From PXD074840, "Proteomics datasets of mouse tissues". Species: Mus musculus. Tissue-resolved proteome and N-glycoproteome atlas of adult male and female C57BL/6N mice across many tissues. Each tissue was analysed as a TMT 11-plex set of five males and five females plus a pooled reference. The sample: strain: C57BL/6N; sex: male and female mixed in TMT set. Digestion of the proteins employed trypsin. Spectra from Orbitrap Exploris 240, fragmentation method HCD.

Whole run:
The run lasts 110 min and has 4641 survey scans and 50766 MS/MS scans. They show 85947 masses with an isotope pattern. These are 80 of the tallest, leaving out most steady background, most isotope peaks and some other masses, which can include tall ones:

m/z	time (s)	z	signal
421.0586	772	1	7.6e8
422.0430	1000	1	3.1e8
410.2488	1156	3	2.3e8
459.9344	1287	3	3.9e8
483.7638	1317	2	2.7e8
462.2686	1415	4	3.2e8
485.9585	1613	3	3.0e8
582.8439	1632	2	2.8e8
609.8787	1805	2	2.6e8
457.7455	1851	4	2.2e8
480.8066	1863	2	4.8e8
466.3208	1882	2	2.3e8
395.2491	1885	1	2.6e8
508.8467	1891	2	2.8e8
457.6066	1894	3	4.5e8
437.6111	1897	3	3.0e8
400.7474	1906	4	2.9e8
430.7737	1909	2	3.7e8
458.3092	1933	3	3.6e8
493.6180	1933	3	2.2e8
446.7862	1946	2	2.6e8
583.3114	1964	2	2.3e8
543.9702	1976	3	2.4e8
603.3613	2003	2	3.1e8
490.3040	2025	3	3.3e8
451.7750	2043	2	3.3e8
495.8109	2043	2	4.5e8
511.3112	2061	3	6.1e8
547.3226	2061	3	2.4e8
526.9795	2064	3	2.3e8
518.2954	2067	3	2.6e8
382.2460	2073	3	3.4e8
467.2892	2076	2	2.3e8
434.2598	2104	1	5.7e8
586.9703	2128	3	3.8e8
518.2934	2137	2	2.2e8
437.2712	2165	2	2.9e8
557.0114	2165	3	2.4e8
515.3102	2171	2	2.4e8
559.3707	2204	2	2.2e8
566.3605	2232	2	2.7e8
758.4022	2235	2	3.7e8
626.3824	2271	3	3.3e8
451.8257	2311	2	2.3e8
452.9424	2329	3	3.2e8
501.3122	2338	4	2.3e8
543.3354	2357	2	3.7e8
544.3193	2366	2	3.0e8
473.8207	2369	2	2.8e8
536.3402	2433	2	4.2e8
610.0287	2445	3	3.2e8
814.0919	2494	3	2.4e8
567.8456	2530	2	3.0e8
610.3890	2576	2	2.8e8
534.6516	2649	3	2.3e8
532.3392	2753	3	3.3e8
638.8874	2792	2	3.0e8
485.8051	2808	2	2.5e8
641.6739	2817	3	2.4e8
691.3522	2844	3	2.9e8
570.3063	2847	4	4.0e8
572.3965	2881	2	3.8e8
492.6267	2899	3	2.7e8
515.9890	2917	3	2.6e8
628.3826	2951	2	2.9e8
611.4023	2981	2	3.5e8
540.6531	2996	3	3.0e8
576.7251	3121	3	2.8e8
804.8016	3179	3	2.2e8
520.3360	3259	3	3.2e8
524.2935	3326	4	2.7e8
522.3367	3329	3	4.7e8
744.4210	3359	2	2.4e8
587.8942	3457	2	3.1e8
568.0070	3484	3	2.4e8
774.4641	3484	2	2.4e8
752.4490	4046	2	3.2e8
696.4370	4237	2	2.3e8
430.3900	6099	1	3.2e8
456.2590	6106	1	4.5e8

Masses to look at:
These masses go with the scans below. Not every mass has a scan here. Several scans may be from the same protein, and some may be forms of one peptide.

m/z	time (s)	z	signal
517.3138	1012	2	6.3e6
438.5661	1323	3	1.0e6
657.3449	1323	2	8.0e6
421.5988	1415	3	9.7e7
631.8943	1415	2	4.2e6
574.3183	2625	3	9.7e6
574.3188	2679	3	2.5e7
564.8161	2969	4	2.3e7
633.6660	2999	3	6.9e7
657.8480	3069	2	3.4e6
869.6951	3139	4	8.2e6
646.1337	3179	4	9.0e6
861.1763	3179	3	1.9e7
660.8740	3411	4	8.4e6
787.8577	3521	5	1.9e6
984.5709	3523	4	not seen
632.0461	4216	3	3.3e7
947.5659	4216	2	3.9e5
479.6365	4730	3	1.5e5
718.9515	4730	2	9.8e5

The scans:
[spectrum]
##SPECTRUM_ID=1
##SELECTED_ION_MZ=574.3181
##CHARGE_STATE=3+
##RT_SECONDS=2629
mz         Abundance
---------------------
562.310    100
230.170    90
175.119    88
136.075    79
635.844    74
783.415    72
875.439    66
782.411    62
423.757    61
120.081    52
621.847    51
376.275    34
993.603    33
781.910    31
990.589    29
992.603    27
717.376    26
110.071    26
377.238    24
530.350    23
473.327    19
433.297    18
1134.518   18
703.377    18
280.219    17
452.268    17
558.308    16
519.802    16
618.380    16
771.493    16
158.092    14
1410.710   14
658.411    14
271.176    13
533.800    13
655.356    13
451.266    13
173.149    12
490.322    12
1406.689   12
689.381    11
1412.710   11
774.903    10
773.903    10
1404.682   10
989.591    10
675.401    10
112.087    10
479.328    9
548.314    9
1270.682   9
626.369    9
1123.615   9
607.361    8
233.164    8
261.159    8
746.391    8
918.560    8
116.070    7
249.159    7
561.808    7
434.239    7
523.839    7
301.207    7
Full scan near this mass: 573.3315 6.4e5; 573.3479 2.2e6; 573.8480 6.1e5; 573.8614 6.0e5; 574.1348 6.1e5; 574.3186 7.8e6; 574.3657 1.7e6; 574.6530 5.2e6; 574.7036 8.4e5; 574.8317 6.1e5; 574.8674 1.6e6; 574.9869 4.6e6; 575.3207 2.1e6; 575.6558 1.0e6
Proposed peptide: [+229.1629]-K[+229.1629]GSN[+0.9840]GYGFYLR 0.98
From: Na(+)/H(+) exchange regulatory cofactor NHE-RF3 (Pdzk1, Q9JIL4)
Peak assignments:
immonium R-NH3 112.087
immonium F 120.081
immonium Y 136.075
y1-NH3 158.092
y1 175.119
tag ion 230.170
y2-NH3 271.176
b4++ 423.757
y3-NH3 434.239
y3 451.266
b5++ 452.268
b6++ 533.800
b7++ 562.310
b8++ 635.844
y5 655.356
b9++ 717.376
y7 875.439
b7 1123.615
y10 1134.518
b8 1270.682

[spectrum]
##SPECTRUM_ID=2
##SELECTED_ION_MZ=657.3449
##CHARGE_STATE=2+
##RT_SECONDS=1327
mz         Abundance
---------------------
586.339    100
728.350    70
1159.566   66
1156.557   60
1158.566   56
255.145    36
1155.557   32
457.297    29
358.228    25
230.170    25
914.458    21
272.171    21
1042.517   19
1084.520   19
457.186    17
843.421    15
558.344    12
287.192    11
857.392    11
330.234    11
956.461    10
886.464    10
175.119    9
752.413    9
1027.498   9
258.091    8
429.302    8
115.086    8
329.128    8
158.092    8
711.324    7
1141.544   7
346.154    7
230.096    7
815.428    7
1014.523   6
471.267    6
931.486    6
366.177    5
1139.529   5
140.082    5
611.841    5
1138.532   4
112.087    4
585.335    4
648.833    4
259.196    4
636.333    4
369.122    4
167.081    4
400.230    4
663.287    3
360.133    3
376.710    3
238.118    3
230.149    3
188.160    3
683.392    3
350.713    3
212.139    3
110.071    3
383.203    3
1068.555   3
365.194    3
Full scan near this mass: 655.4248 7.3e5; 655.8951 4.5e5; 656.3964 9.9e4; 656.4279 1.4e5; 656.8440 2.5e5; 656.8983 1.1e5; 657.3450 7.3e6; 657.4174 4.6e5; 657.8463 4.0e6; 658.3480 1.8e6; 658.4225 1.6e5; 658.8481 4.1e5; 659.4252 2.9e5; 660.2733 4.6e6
Proposed peptide: [+229.1629]-GAVEPC[+57.0215]AQPR 0.99
From: Na(+)/H(+) exchange regulatory cofactor NHE-RF3 (Pdzk1, Q9JIL4)
Peak assignments:
immonium R-NH3 112.087
y1-NH3 158.092
y1 175.119
PC[+57.0215]-CO internal 230.096
tag ion 230.170
y2-NH3 255.145
PC[+57.0215] internal 258.091
a1 259.196
y2 272.171
b1 287.192
PC[+57.0215]A internal 329.128
a2 330.234
b2 358.228
C[+57.0215]AQ internal 360.133
y3-NH3 383.203
y3 400.230
a3 429.302
PC[+57.0215]AQ internal 457.186
b3 457.297
y4 471.267
a4 558.344
b4 586.339
parent-NH3++ 648.833
b5 683.392
y6-NH3 711.324
y6 728.350
a6 815.428
b6 843.421
y7 857.392
a7 886.464
b7 914.458
y8 956.461
a8 1014.523
y9 1027.498
b8 1042.517

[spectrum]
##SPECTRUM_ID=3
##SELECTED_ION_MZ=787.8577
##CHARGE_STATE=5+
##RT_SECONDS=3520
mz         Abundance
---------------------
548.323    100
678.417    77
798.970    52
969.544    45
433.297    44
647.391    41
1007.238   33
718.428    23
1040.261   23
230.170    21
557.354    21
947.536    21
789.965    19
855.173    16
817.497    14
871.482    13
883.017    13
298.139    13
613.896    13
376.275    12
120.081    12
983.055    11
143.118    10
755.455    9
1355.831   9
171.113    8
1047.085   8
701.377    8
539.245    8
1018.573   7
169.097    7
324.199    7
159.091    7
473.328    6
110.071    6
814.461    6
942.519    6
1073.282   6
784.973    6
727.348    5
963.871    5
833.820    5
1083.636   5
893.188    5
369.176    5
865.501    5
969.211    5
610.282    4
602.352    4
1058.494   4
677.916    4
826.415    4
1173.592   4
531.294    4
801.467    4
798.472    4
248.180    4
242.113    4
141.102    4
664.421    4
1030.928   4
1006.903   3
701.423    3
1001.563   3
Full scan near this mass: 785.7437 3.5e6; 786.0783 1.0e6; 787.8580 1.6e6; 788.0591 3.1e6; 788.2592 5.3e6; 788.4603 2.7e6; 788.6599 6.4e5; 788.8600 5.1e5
Proposed peptide: [+229.1629]-GQIIK[+229.1629]DIEPGSPAEAAGLK[+229.1629]NNDLVVAVN[+0.9840]GK[+229.1629] 0.99
From: Na(+)/H(+) exchange regulatory cofactor NHE-RF3 (Pdzk1, Q9JIL4)
Peak assignments:
PA-CO internal 141.102
GL-CO internal 143.118
PA internal 169.097
GL internal 171.113
tag ion 230.170
PGS internal 242.113
PAE internal 298.139
y4++ 324.199
PAEA internal 369.176
y1 376.275
y2 433.297
y3-NH3 531.294
PGSPAE internal 539.245
y3 548.323
b6++ 557.354
b7++ 613.896
y4 647.391
b8++ 678.417
K[+229.1629]NND internal 701.377
y5 718.428
b10++ 755.455
b11-H2O++ 789.965
b11++ 798.970
y6 817.497
b19+++ 855.173
b13++ 883.017
b20+++ 893.188
b14++ 947.536
b22+++ 969.544
b15++ 983.055
b23+++ 1007.238
b16++ 1018.573
b24+++ 1040.261
b17++ 1047.085
b25+++ 1073.282
b8 1355.831

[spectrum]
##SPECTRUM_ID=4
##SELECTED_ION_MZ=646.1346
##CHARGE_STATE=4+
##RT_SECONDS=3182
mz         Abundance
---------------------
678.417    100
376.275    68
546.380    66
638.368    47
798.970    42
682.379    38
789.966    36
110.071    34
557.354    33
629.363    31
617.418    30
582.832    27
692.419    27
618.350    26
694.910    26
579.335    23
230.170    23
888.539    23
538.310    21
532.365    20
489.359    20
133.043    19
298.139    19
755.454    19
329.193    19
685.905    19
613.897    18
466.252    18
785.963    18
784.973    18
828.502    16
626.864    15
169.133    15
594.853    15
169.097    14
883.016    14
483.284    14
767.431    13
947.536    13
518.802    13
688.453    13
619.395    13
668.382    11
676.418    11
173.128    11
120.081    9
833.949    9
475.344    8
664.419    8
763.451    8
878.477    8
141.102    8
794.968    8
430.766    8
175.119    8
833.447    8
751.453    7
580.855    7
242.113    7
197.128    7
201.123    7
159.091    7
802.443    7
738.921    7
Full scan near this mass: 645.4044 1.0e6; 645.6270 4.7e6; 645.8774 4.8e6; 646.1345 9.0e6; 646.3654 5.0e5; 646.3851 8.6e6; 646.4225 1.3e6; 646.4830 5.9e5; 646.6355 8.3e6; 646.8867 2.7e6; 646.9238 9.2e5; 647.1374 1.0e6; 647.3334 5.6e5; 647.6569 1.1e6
Compared with scan 3, this peptide measures about 1353.74 Da lighter. Recurring here: scan 3's b6++, b7++, b8++, b10++, b11++, b13++, b14++ and y1.
Proposed peptide: [+229.1629]-GQIIK[+229.1629]DIEPGSPAEAAGLK[+229.1629] 0.99
From: Na(+)/H(+) exchange regulatory cofactor NHE-RF3 (Pdzk1, Q9JIL4)
Peak assignments:
tag ion 230.170
PGS internal 242.113
PAE internal 298.139
y1 376.275
y2 489.359
y3 546.380
b6++ 557.354
b7++ 613.897
y4 617.418
b8++ 678.417
y5 688.453
b10++ 755.454
b11-H2O++ 789.966
b11++ 798.970
b13++ 883.016
y7 888.539
b14++ 947.536
Probably co-isolated: [+229.1629]-ILEATAHAQAQLGC[+57.0215]PVIIHPGR [z=4] - y1 175.119, y3 329.193, y4 466.252, y5 579.335, y6 692.419, b6 828.502

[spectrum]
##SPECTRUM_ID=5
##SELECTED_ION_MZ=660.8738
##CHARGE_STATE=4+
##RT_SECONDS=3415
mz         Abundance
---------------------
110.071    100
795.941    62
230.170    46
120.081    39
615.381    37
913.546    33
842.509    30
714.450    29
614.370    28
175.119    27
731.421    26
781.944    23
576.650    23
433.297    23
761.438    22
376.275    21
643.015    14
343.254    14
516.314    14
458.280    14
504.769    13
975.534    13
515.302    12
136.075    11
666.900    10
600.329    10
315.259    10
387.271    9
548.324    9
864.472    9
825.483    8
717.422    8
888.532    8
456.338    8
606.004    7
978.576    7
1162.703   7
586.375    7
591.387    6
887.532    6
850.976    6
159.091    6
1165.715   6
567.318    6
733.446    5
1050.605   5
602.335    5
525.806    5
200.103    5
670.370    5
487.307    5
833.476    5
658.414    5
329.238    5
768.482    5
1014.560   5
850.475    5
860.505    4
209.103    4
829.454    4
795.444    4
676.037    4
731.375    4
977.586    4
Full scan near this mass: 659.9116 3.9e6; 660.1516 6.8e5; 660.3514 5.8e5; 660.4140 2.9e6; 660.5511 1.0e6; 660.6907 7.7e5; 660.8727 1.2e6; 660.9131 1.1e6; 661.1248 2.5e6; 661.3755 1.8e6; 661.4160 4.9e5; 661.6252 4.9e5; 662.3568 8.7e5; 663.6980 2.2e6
Proposed peptide: [+229.1629]-IN[+0.9840]GVFVDK[+229.1629]EEHAQVVELVR 0.99
From: Na(+)/H(+) exchange regulatory cofactor NHE-RF3 (Pdzk1, Q9JIL4)
Peak assignments:
immonium H 110.071
immonium F 120.081
y1 175.119
AQ internal 200.103
HA internal 209.103
tag ion 230.170
a1 315.259
b1 343.254
y3 387.271
b2 458.280
a3 487.307
b3 515.302
y4 516.314
y9++ 525.806
b11+++ 576.650
a4 586.375
b12+++ 600.329
DK[+229.1629]E internal 602.335
b4 614.370
y5 615.381
b13+++ 643.015
b8++ 666.900
b14+++ 676.037
y6 714.450
DK[+229.1629]EE internal 731.375
b9++ 731.421
a5 733.446
b5 761.438
b10++ 795.941
y7-NH3 825.483
y12++ 833.476
y7 842.509
b6 860.505
b11++ 864.472
y8 913.546
b7 975.534
y9 1050.605

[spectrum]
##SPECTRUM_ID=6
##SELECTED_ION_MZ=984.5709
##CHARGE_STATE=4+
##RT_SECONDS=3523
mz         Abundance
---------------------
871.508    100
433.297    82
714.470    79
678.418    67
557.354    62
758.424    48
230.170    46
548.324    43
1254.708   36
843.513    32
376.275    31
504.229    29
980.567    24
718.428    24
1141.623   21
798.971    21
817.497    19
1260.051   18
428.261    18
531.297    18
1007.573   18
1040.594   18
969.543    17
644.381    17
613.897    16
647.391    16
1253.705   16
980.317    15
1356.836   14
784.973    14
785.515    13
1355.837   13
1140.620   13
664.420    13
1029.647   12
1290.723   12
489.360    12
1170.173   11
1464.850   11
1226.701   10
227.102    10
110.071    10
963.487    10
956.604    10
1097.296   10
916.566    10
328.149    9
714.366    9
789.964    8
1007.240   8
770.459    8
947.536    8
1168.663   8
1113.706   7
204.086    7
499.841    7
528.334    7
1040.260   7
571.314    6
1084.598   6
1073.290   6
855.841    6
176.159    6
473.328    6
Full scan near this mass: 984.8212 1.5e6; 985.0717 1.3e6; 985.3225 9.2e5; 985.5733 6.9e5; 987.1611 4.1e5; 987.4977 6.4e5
The same neutral mass as scan 3, at another charge and at about the same time. Recurring here: that scan's b24+++, b25+++, y1, y2, y3, y4, y5 and y6.
Proposed peptide: [+229.1629]-GQIIK[+229.1629]DIEPGSPAEAAGLK[+229.1629]NNDLVVAVN[+0.9840]GK[+229.1629] 0.99
From: Na(+)/H(+) exchange regulatory cofactor NHE-RF3 (Pdzk1, Q9JIL4)
Peak assignments:
EP internal 227.102
tag ion 230.170
y1 376.275
y2 433.297
b5++ 499.841
b3 528.334
y3-NH3 531.297
y3 548.324
b6++ 557.354
b7++ 613.897
y4 647.391
b8++ 678.418
y5 718.428
b11-H2O++ 789.964
b11++ 798.971
y6 817.497
y7 916.566
b14++ 947.536
b22+++ 969.543
parent-NH3++++ 980.317
parent-NH3++++ M+1 980.567
b23+++ 1007.240
b23+++ M+1 1007.573
y8 1029.647
b24+++ 1040.260
b24+++ M+1 1040.594
b25+++ 1073.290
b6 1113.706
y19++ 1170.173
y22++ 1290.723
b8 1355.837
b8 M+1 1356.836

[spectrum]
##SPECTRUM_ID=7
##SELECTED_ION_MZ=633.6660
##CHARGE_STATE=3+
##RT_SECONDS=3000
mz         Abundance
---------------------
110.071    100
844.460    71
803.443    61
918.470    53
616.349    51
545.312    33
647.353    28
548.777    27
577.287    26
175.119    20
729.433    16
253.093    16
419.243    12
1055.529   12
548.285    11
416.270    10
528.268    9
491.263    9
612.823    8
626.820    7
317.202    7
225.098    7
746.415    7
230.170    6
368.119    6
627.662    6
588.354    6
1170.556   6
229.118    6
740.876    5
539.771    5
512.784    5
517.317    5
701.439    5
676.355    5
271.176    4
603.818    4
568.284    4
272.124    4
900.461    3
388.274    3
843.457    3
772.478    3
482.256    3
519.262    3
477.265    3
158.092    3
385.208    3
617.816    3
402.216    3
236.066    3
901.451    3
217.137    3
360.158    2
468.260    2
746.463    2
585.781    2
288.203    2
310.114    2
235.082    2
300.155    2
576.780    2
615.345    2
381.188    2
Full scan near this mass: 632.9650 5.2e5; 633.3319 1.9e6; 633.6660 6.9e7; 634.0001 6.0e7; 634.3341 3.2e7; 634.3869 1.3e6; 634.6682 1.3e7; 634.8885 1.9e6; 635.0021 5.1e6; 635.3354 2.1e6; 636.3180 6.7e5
Proposed peptide: [+229.1629]-SVEALDHDGVVEMIR 0.99
From: Na(+)/H(+) exchange regulatory cofactor NHE-RF3 (Pdzk1, Q9JIL4)
Peak assignments:
immonium H 110.071
y1-NH3 158.092
y1 175.119
DH-CO internal 225.098
VE internal 229.118
tag ion 230.170
DH internal 253.093
y2-NH3 271.176
DGV internal 272.124
y2 288.203
VEA internal 300.155
HDG internal 310.114
b1 317.202
VEM internal 360.158
DHD internal 368.119
GVVE internal 385.208
a2 388.274
y3-NH3 402.216
b2 416.270
y3 419.243
b7-H2O++ 482.256
b7++ 491.263
a3 517.317
y9-H2O++ 519.262
y9++ 528.268
b8-H2O++ 539.771
b3 545.312
y4 548.285
b8++ 548.777
b9-H2O++ 568.284
y10-H2O++ 576.780
b9++ 577.287
y10++ 585.781
a4 588.354
b4 616.349
b10-H2O++ 617.816
b10++ 626.820
parent-H2O+++ 627.662
y5 647.353
b11++ 676.355
a5 701.439
b5 729.433
b12++ 740.876
y6 746.415
y7 803.443
b6 844.460
y8-H2O 900.461
y8-NH3 901.451
y8 918.470
y9 1055.529
y10 1170.556

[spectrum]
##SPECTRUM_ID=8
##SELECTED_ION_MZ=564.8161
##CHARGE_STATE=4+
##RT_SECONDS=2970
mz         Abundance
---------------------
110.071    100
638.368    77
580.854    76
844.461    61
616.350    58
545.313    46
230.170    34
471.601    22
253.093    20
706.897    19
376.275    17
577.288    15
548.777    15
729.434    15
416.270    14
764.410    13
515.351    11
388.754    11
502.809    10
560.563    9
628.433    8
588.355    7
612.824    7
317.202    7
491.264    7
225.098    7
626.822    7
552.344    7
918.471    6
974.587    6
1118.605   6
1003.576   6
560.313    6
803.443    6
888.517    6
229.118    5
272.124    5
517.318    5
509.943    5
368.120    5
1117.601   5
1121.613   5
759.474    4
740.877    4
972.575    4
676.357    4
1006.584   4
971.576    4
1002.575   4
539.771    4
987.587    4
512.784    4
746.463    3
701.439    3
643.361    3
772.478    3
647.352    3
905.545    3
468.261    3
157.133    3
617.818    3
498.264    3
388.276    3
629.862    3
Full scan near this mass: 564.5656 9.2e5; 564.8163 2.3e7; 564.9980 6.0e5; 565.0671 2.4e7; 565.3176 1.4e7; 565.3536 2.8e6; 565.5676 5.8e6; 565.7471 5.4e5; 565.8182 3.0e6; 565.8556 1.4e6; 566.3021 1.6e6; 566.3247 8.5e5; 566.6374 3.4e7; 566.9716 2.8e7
Compared with scan 7, this peptide measures about 357.26 Da heavier. Recurring here: that scan's b5, b6, b7++, b8++, b9++, b10++, b11++ and b12++. Shifted by that mass, divided by the ion's charge: scan 7's y4 to 905.545 (y5 here), y9++ to 706.897 (y10++ here), y10++ to 764.410 (y11++ here).
Proposed peptide: [+229.1629]-SVEALDHDGVVEMIRK[+229.1629] 0.99
From: Na(+)/H(+) exchange regulatory cofactor NHE-RF3 (Pdzk1, Q9JIL4)
Peak assignments:
immonium H 110.071
DH-CO internal 225.098
VE internal 229.118
tag ion 230.170
DH internal 253.093
DGV internal 272.124
b1 317.202
DHD internal 368.120
y1 376.275
a2 388.276
y4++ 388.754
b2 416.270
y10+++ 471.601
b7++ 491.264
y6++ 502.809
y11+++ 509.943
y2-NH3 515.351
a3 517.318
b8-H2O++ 539.771
b3 545.313
b8++ 548.777
y7++ 552.344
parent-H2O++++ 560.313
parent-NH3++++ 560.563
b9++ 577.288
y8++ 580.854
a4 588.355
b4 616.350
b10-H2O++ 617.818
b10++ 626.822
y3-NH3 628.433
y9++ 638.368
y15+++ 647.352
b11++ 676.357
a5 701.439
y10++ 706.897
b5 729.434
b12++ 740.877
y4-NH3 759.474
y11++ 764.410
b6 844.461
y5-NH3 888.517
y5 905.545
y6-NH3 987.587

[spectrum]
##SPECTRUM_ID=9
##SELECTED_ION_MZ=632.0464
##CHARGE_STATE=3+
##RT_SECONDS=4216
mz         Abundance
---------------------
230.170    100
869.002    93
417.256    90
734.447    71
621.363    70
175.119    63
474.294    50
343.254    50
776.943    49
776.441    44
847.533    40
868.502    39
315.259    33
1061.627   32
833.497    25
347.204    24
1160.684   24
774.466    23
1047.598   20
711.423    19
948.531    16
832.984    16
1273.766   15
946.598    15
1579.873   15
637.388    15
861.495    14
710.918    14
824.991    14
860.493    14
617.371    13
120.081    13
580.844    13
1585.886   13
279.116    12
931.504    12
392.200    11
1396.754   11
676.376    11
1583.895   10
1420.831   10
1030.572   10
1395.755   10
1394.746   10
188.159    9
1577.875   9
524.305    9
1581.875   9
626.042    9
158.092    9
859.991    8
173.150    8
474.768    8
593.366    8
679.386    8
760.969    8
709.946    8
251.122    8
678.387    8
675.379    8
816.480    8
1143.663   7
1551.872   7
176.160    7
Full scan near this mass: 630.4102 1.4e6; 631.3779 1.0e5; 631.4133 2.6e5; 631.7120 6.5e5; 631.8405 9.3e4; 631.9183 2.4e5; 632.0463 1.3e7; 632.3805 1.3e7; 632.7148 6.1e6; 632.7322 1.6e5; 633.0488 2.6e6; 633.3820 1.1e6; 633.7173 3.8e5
Proposed peptide: [+229.1629]-IMFLLVDK[+229.1629]ETAR 0.99
From: Na(+)/H(+) exchange regulatory cofactor NHE-RF3 (Pdzk1, Q9JIL4)
Peak assignments:
immonium F 120.081
y1-NH3 158.092
y1 175.119
tag ion 230.170
MF-CO internal 251.122
MF internal 279.116
a1 315.259
b1 343.254
y3 347.204
MFL internal 392.200
y5++ 417.256
b2 474.294
y6++ 474.768
y7++ 524.305
y8++ 580.844
a3 593.366
b3 621.363
parent-H2O+++ 626.042
y9++ 637.388
b8++ 709.946
y10++ 710.918
y10++ M+1 711.423
b4 734.447
b9++ 774.466
y11++ 776.441
y11++ M+1 776.943
y5-NH3 816.480
b10++ 824.991
y5 833.497
b5 847.533
y6-NH3 931.504
b6 946.598
y6 948.531
y7-NH3 1030.572
y7 1047.598
b7 1061.627
y8-NH3 1143.663
y8 1160.684
y9 1273.766
y10 1420.831
y11 1551.872

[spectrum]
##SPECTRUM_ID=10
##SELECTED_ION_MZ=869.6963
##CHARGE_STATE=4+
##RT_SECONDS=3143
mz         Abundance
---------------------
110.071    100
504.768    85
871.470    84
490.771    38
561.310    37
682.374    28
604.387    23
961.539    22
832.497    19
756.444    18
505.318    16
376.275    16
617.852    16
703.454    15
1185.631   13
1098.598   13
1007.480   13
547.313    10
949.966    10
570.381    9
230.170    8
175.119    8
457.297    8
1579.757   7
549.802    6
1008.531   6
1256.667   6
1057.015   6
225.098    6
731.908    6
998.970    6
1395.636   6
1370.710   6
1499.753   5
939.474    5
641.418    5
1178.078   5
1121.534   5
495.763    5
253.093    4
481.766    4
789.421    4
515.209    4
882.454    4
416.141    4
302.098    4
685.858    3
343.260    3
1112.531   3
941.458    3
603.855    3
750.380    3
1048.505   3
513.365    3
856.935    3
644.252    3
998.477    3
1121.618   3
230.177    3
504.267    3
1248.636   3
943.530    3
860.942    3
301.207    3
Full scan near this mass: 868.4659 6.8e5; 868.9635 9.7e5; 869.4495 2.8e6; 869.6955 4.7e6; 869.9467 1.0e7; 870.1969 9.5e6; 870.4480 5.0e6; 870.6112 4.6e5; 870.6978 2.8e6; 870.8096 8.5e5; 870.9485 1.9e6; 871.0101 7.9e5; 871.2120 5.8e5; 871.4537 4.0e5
Proposed peptide: [+229.1629]-AGVLADDHLIEVN[+0.9840]GENVENASHEEVVEK[+229.1629] 0.99
From: Na(+)/H(+) exchange regulatory cofactor NHE-RF3 (Pdzk1, Q9JIL4)
Peak assignments:
immonium H 110.071
SH internal 225.098
tag ion 230.170
DH internal 253.093
b1 301.207
ADD internal 302.098
y1 376.275
N[+0.9840]GEN internal 416.141
b3 457.297
b8-H2O++ 495.763
b8++ 504.768
y2 505.318
y7++ 549.802
b9++ 561.310
b4 570.381
y3 604.387
b10++ 617.852
b5 641.418
b11++ 682.374
y10++ 685.858
y4 703.454
b12++ 731.908
y11++ 750.380
b6 756.444
b13++ 789.421
y5 832.497
y13++ 856.935
b7 871.470
b15++ 882.454
b16++ 939.474
y15-NH3++ 941.458
y6-H2O 943.530
y15++ 949.966
y6 961.539
y16-H2O++ 998.477
y16-NH3++ 998.970
y16++ 1007.480
b8 1008.531
y17-NH3++ 1048.505
y17++ 1057.015
y7 1098.598
y18-H2O++ 1112.531
y18++ 1121.534
b9 1121.618
y19++ 1178.078
y8 1185.631
y9 1256.667
y10 1370.710
y11 1499.753
y27-NH3++ 1579.757

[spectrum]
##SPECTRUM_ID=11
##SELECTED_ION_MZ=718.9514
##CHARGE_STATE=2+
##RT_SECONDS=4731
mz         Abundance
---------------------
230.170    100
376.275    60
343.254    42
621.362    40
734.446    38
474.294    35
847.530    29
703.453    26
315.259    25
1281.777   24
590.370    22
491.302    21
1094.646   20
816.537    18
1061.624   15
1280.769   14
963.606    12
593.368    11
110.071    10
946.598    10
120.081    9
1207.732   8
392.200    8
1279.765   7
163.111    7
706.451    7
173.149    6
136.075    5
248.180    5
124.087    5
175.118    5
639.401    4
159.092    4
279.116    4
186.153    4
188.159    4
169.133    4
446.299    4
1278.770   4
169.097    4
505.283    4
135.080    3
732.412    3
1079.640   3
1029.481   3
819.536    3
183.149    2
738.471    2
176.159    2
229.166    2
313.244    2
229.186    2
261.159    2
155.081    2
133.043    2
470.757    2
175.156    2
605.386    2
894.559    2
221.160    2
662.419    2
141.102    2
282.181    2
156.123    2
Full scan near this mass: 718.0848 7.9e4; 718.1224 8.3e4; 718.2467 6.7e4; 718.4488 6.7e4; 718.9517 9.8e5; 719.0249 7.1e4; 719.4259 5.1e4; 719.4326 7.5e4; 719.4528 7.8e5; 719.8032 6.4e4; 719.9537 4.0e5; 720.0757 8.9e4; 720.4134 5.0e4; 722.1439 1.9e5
Against scan 9, the neutral mass is about 457.23 Da lighter. Recurring here: that scan's b1, b2, b3, b4, b5, b6 and b7. Moved by the same mass: scan 9's y5 to 376.275 (y1 here), y6 to 491.302 (y2 here), y7 to 590.370 (y3 here), y8 to 703.453 (y4 here), y9 to 816.537 (y5 here).
Proposed peptide: [+229.1629]-IMFLLVDK[+229.1629] 0.99
From: Na(+)/H(+) exchange regulatory cofactor NHE-RF3 (Pdzk1, Q9JIL4)
Peak assignments:
immonium F 120.081
tag ion 230.170
FL internal 261.159
MF internal 279.116
a1 315.259
b1 343.254
y1 376.275
MFL internal 392.200
a2 446.299
b2 474.294
y2 491.302
MFLL internal 505.283
y3 590.370
a3 593.368
b3 621.362
y4 703.453
a4 706.451
b4 734.446
y5 816.537
a5 819.536
b5 847.530
b6 946.598
y6 963.606
b7 1061.624
y7 1094.646

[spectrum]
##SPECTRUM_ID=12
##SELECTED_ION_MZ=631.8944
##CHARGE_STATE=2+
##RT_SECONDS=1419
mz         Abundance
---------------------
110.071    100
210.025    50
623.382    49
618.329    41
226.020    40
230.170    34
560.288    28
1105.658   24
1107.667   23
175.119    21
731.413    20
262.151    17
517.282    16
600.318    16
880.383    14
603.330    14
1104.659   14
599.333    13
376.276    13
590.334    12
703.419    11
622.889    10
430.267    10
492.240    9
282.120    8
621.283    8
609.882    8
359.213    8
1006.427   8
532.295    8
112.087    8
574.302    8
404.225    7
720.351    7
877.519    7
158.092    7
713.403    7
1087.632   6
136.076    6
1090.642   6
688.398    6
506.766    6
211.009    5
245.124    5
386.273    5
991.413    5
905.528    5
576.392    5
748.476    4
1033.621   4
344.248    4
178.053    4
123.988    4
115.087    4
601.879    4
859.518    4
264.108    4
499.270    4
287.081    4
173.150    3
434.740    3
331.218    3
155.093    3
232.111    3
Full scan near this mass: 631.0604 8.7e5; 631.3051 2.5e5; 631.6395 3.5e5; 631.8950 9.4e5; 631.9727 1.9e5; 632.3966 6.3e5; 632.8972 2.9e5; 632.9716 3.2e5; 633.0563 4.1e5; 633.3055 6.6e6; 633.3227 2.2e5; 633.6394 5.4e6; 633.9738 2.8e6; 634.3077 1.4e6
Proposed peptide: [+229.1629]-RETASLK[+229.1629] 0.90
From: Na(+)/H(+) exchange regulatory cofactor NHE-RF3 (Pdzk1, Q9JIL4)
Peak assignments:
immonium R-NH3 112.087
tag ion 230.170
y1 376.276
b1 386.273
y3 576.392
b3-NH3 599.333
parent-H2O++ 622.889
parent-NH3++ 623.382
y5 748.476
y6 877.519

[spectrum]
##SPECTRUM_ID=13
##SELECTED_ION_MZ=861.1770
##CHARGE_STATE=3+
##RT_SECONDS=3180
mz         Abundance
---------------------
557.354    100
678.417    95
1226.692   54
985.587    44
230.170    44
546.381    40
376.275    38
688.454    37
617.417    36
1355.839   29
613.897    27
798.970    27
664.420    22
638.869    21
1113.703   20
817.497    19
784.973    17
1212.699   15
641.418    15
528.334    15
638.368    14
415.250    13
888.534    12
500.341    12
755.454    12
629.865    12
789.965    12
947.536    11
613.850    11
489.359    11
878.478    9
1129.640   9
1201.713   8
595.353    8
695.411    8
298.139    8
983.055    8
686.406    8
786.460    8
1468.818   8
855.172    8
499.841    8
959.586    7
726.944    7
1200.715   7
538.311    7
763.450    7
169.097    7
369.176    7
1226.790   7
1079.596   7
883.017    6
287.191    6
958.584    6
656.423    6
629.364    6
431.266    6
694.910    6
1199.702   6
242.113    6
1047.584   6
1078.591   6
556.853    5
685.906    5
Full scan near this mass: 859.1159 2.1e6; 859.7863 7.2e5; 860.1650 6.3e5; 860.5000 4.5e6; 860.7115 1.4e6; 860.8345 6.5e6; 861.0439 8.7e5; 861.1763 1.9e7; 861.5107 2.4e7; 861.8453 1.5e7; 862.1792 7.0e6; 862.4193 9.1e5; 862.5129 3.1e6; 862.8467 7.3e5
Same neutral mass as scan 4, at another charge and at about the same time. Recurring here: that scan's b13++, b14++, y1, y2, y3, y4, y5 and y7.
Proposed peptide: [+229.1629]-GQIIK[+229.1629]DIEPGSPAEAAGLK[+229.1629] 0.99
From: Na(+)/H(+) exchange regulatory cofactor NHE-RF3 (Pdzk1, Q9JIL4)
Peak assignments:
PA internal 169.097
tag ion 230.170
PGS internal 242.113
b1 287.191
PAE internal 298.139
PAEA internal 369.176
y1 376.275
b2 415.250
y2 489.359
b5++ 499.841
a3 500.341
b3 528.334
y3 546.381
b6++ 557.354
y11++ 613.850
b7++ 613.897
y4 617.417
b4 641.418
b8++ 678.417
y5 688.454
b9++ 726.944
b10++ 755.454
b11-H2O++ 789.965
b11++ 798.970
y6 817.497
parent-H2O+++ 855.172
b13++ 883.017
y7 888.534
b14++ 947.536
b15++ 983.055
y8 985.587
b6 1113.703
y10 1129.640
y11 1226.692
b7 1226.790
b8 1355.839
y13 1468.818

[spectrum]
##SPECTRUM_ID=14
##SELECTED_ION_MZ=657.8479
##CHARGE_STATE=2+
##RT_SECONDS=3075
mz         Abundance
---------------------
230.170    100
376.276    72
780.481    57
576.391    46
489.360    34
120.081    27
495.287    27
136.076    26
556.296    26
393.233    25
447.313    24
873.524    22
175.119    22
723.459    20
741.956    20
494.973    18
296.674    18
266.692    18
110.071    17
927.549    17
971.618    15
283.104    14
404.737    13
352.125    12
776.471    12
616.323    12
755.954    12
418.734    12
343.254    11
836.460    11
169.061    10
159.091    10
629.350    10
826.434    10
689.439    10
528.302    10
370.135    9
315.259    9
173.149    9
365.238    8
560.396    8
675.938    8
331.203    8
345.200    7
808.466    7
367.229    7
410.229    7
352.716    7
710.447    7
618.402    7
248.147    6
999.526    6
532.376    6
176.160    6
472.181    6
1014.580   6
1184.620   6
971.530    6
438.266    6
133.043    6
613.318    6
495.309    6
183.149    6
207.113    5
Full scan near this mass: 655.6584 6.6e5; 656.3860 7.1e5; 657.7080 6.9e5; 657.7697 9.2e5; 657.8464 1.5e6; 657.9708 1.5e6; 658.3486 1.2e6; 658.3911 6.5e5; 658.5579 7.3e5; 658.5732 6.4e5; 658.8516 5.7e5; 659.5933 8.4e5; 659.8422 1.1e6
Proposed peptide: EGNSFGFSLK[+229.1629] 0.99
From: Na(+)/H(+) exchange regulatory cofactor NHE-RF3 (Pdzk1, Q9JIL4)
Peak assignments:
immonium F 120.081
b2-H2O 169.061
tag ion 230.170
b3-H2O 283.104
b4-H2O 370.135
y1 376.276
y2 489.360
y3 576.391
y4 723.459
y5 780.481
y6 927.549
y7 1014.580

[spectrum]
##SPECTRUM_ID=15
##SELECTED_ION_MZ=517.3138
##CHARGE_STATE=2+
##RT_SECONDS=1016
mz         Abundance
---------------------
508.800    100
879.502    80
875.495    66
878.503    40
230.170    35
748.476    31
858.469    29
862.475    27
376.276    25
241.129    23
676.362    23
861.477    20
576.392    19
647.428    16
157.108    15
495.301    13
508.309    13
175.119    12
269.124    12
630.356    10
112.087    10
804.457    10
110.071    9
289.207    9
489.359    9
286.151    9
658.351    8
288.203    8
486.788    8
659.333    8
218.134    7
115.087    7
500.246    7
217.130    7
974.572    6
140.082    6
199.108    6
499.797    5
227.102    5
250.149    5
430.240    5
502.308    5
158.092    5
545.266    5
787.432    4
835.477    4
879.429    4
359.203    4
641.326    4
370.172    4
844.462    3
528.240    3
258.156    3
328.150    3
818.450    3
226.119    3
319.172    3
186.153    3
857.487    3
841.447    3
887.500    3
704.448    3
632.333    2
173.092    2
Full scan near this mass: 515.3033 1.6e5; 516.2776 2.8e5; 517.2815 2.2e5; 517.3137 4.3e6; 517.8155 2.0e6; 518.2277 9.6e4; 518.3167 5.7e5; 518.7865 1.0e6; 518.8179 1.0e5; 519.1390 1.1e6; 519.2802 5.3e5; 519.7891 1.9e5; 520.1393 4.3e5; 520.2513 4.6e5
Against scan 12, the neutral mass is about 229.16 Da lighter. Shared peaks include scan 12's y1, y3 and y5.
Proposed peptide: RETASLK[+229.1629] 0.98
From: Na(+)/H(+) exchange regulatory cofactor NHE-RF3 (Pdzk1, Q9JIL4)
Peak assignments:
immonium R-NH3 112.087
tag ion 230.170
a2 258.156
b2-NH3 269.124
b2 286.151
a3 359.203
b3-NH3 370.172
y1 376.276
y2 489.359
parent-H2O++ 508.309
parent-NH3++ 508.800
b5-NH3 528.240
b5 545.266
y3 576.392
a6 630.356
b6-NH3 641.326
y4 647.428
b6 658.351
y5 748.476

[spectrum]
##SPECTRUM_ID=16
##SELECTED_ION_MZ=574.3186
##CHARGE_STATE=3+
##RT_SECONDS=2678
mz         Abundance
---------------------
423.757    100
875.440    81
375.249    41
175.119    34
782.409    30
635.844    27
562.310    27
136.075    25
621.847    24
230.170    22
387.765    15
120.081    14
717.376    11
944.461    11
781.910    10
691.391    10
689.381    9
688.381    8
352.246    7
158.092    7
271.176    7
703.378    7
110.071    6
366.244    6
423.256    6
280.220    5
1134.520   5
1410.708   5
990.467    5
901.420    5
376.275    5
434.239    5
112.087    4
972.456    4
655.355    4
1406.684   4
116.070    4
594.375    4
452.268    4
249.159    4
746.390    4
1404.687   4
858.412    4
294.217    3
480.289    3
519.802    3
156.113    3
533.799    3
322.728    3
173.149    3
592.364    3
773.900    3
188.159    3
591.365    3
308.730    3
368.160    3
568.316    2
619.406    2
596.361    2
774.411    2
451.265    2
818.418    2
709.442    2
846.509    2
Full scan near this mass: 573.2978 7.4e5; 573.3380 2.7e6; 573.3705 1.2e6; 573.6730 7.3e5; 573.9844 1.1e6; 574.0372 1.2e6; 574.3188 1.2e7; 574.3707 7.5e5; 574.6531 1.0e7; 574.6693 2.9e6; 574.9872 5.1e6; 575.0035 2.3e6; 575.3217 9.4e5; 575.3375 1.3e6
The same precursor as scan 1. Shared peaks include scan 1's b7++, b8++, b9++, y1, y3, y5, y7 and y10.
Proposed peptide: [+229.1629]-K[+229.1629]GSN[+0.9840]GYGFYLR 0.99
From: Na(+)/H(+) exchange regulatory cofactor NHE-RF3 (Pdzk1, Q9JIL4)
Peak assignments:
immonium R-NH3 112.087
immonium F 120.081
immonium Y 136.075
y1-NH3 158.092
y1 175.119
tag ion 230.170
y2-NH3 271.176
b1++ 294.217
b2++ 322.728
b3++ 366.244
YGF internal 368.160
b4++ 423.757
y3-NH3 434.239
y3 451.265
b5++ 452.268
b6++ 533.799
b7++ 562.310
parent-H2O+++ 568.316
b8++ 635.844
y5 655.355
b9++ 717.376
y6 818.418
b4 846.509
y7-NH3 858.412
y7 875.440
y8 990.467
y10 1134.520

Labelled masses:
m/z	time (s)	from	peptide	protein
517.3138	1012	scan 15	RETASLK[+229.1629]	Pdzk1
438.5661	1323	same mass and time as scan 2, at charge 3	[+229.1629]-GAVEPC[+57.0215]AQPR	Pdzk1
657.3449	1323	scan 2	[+229.1629]-GAVEPC[+57.0215]AQPR	Pdzk1
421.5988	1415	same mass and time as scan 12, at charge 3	[+229.1629]-RETASLK[+229.1629]	Pdzk1
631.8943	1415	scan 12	[+229.1629]-RETASLK[+229.1629]	Pdzk1
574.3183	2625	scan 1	[+229.1629]-K[+229.1629]GSN[+0.9840]GYGFYLR	Pdzk1
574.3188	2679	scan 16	[+229.1629]-K[+229.1629]GSN[+0.9840]GYGFYLR	Pdzk1
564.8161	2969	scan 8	[+229.1629]-SVEALDHDGVVEMIRK[+229.1629]	Pdzk1
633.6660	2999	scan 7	[+229.1629]-SVEALDHDGVVEMIR	Pdzk1
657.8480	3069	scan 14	EGNSFGFSLK[+229.1629]	Pdzk1
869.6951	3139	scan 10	[+229.1629]-AGVLADDHLIEVN[+0.9840]GENVENASHEEVVEK[+229.1629]	Pdzk1
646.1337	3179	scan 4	[+229.1629]-GQIIK[+229.1629]DIEPGSPAEAAGLK[+229.1629]	Pdzk1
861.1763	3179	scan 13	[+229.1629]-GQIIK[+229.1629]DIEPGSPAEAAGLK[+229.1629]	Pdzk1
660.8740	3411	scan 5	[+229.1629]-IN[+0.9840]GVFVDK[+229.1629]EEHAQVVELVR	Pdzk1
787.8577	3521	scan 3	[+229.1629]-GQIIK[+229.1629]DIEPGSPAEAAGLK[+229.1629]NNDLVVAVN[+0.9840]GK[+229.1629]	Pdzk1
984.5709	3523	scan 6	[+229.1629]-GQIIK[+229.1629]DIEPGSPAEAAGLK[+229.1629]NNDLVVAVN[+0.9840]GK[+229.1629]	Pdzk1
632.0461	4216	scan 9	[+229.1629]-IMFLLVDK[+229.1629]ETAR	Pdzk1
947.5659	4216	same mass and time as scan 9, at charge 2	[+229.1629]-IMFLLVDK[+229.1629]ETAR	Pdzk1
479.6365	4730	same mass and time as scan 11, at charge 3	[+229.1629]-IMFLLVDK[+229.1629]	Pdzk1
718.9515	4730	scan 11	[+229.1629]-IMFLLVDK[+229.1629]	Pdzk1

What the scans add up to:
- Scans 1, 2, 3, 4, 5, 6, 7, 8, 9, 10, 11, 12, 13, 14, 15 and 16: 12 peptides of Na(+)/H(+) exchange regulatory cofactor NHE-RF3 (Pdzk1, Q9JIL4). These scans cover residues 58-76, 125-134, 141-150, 172-199, 207-218, 229-235, 248-258 and 265-310 of its 519 residues.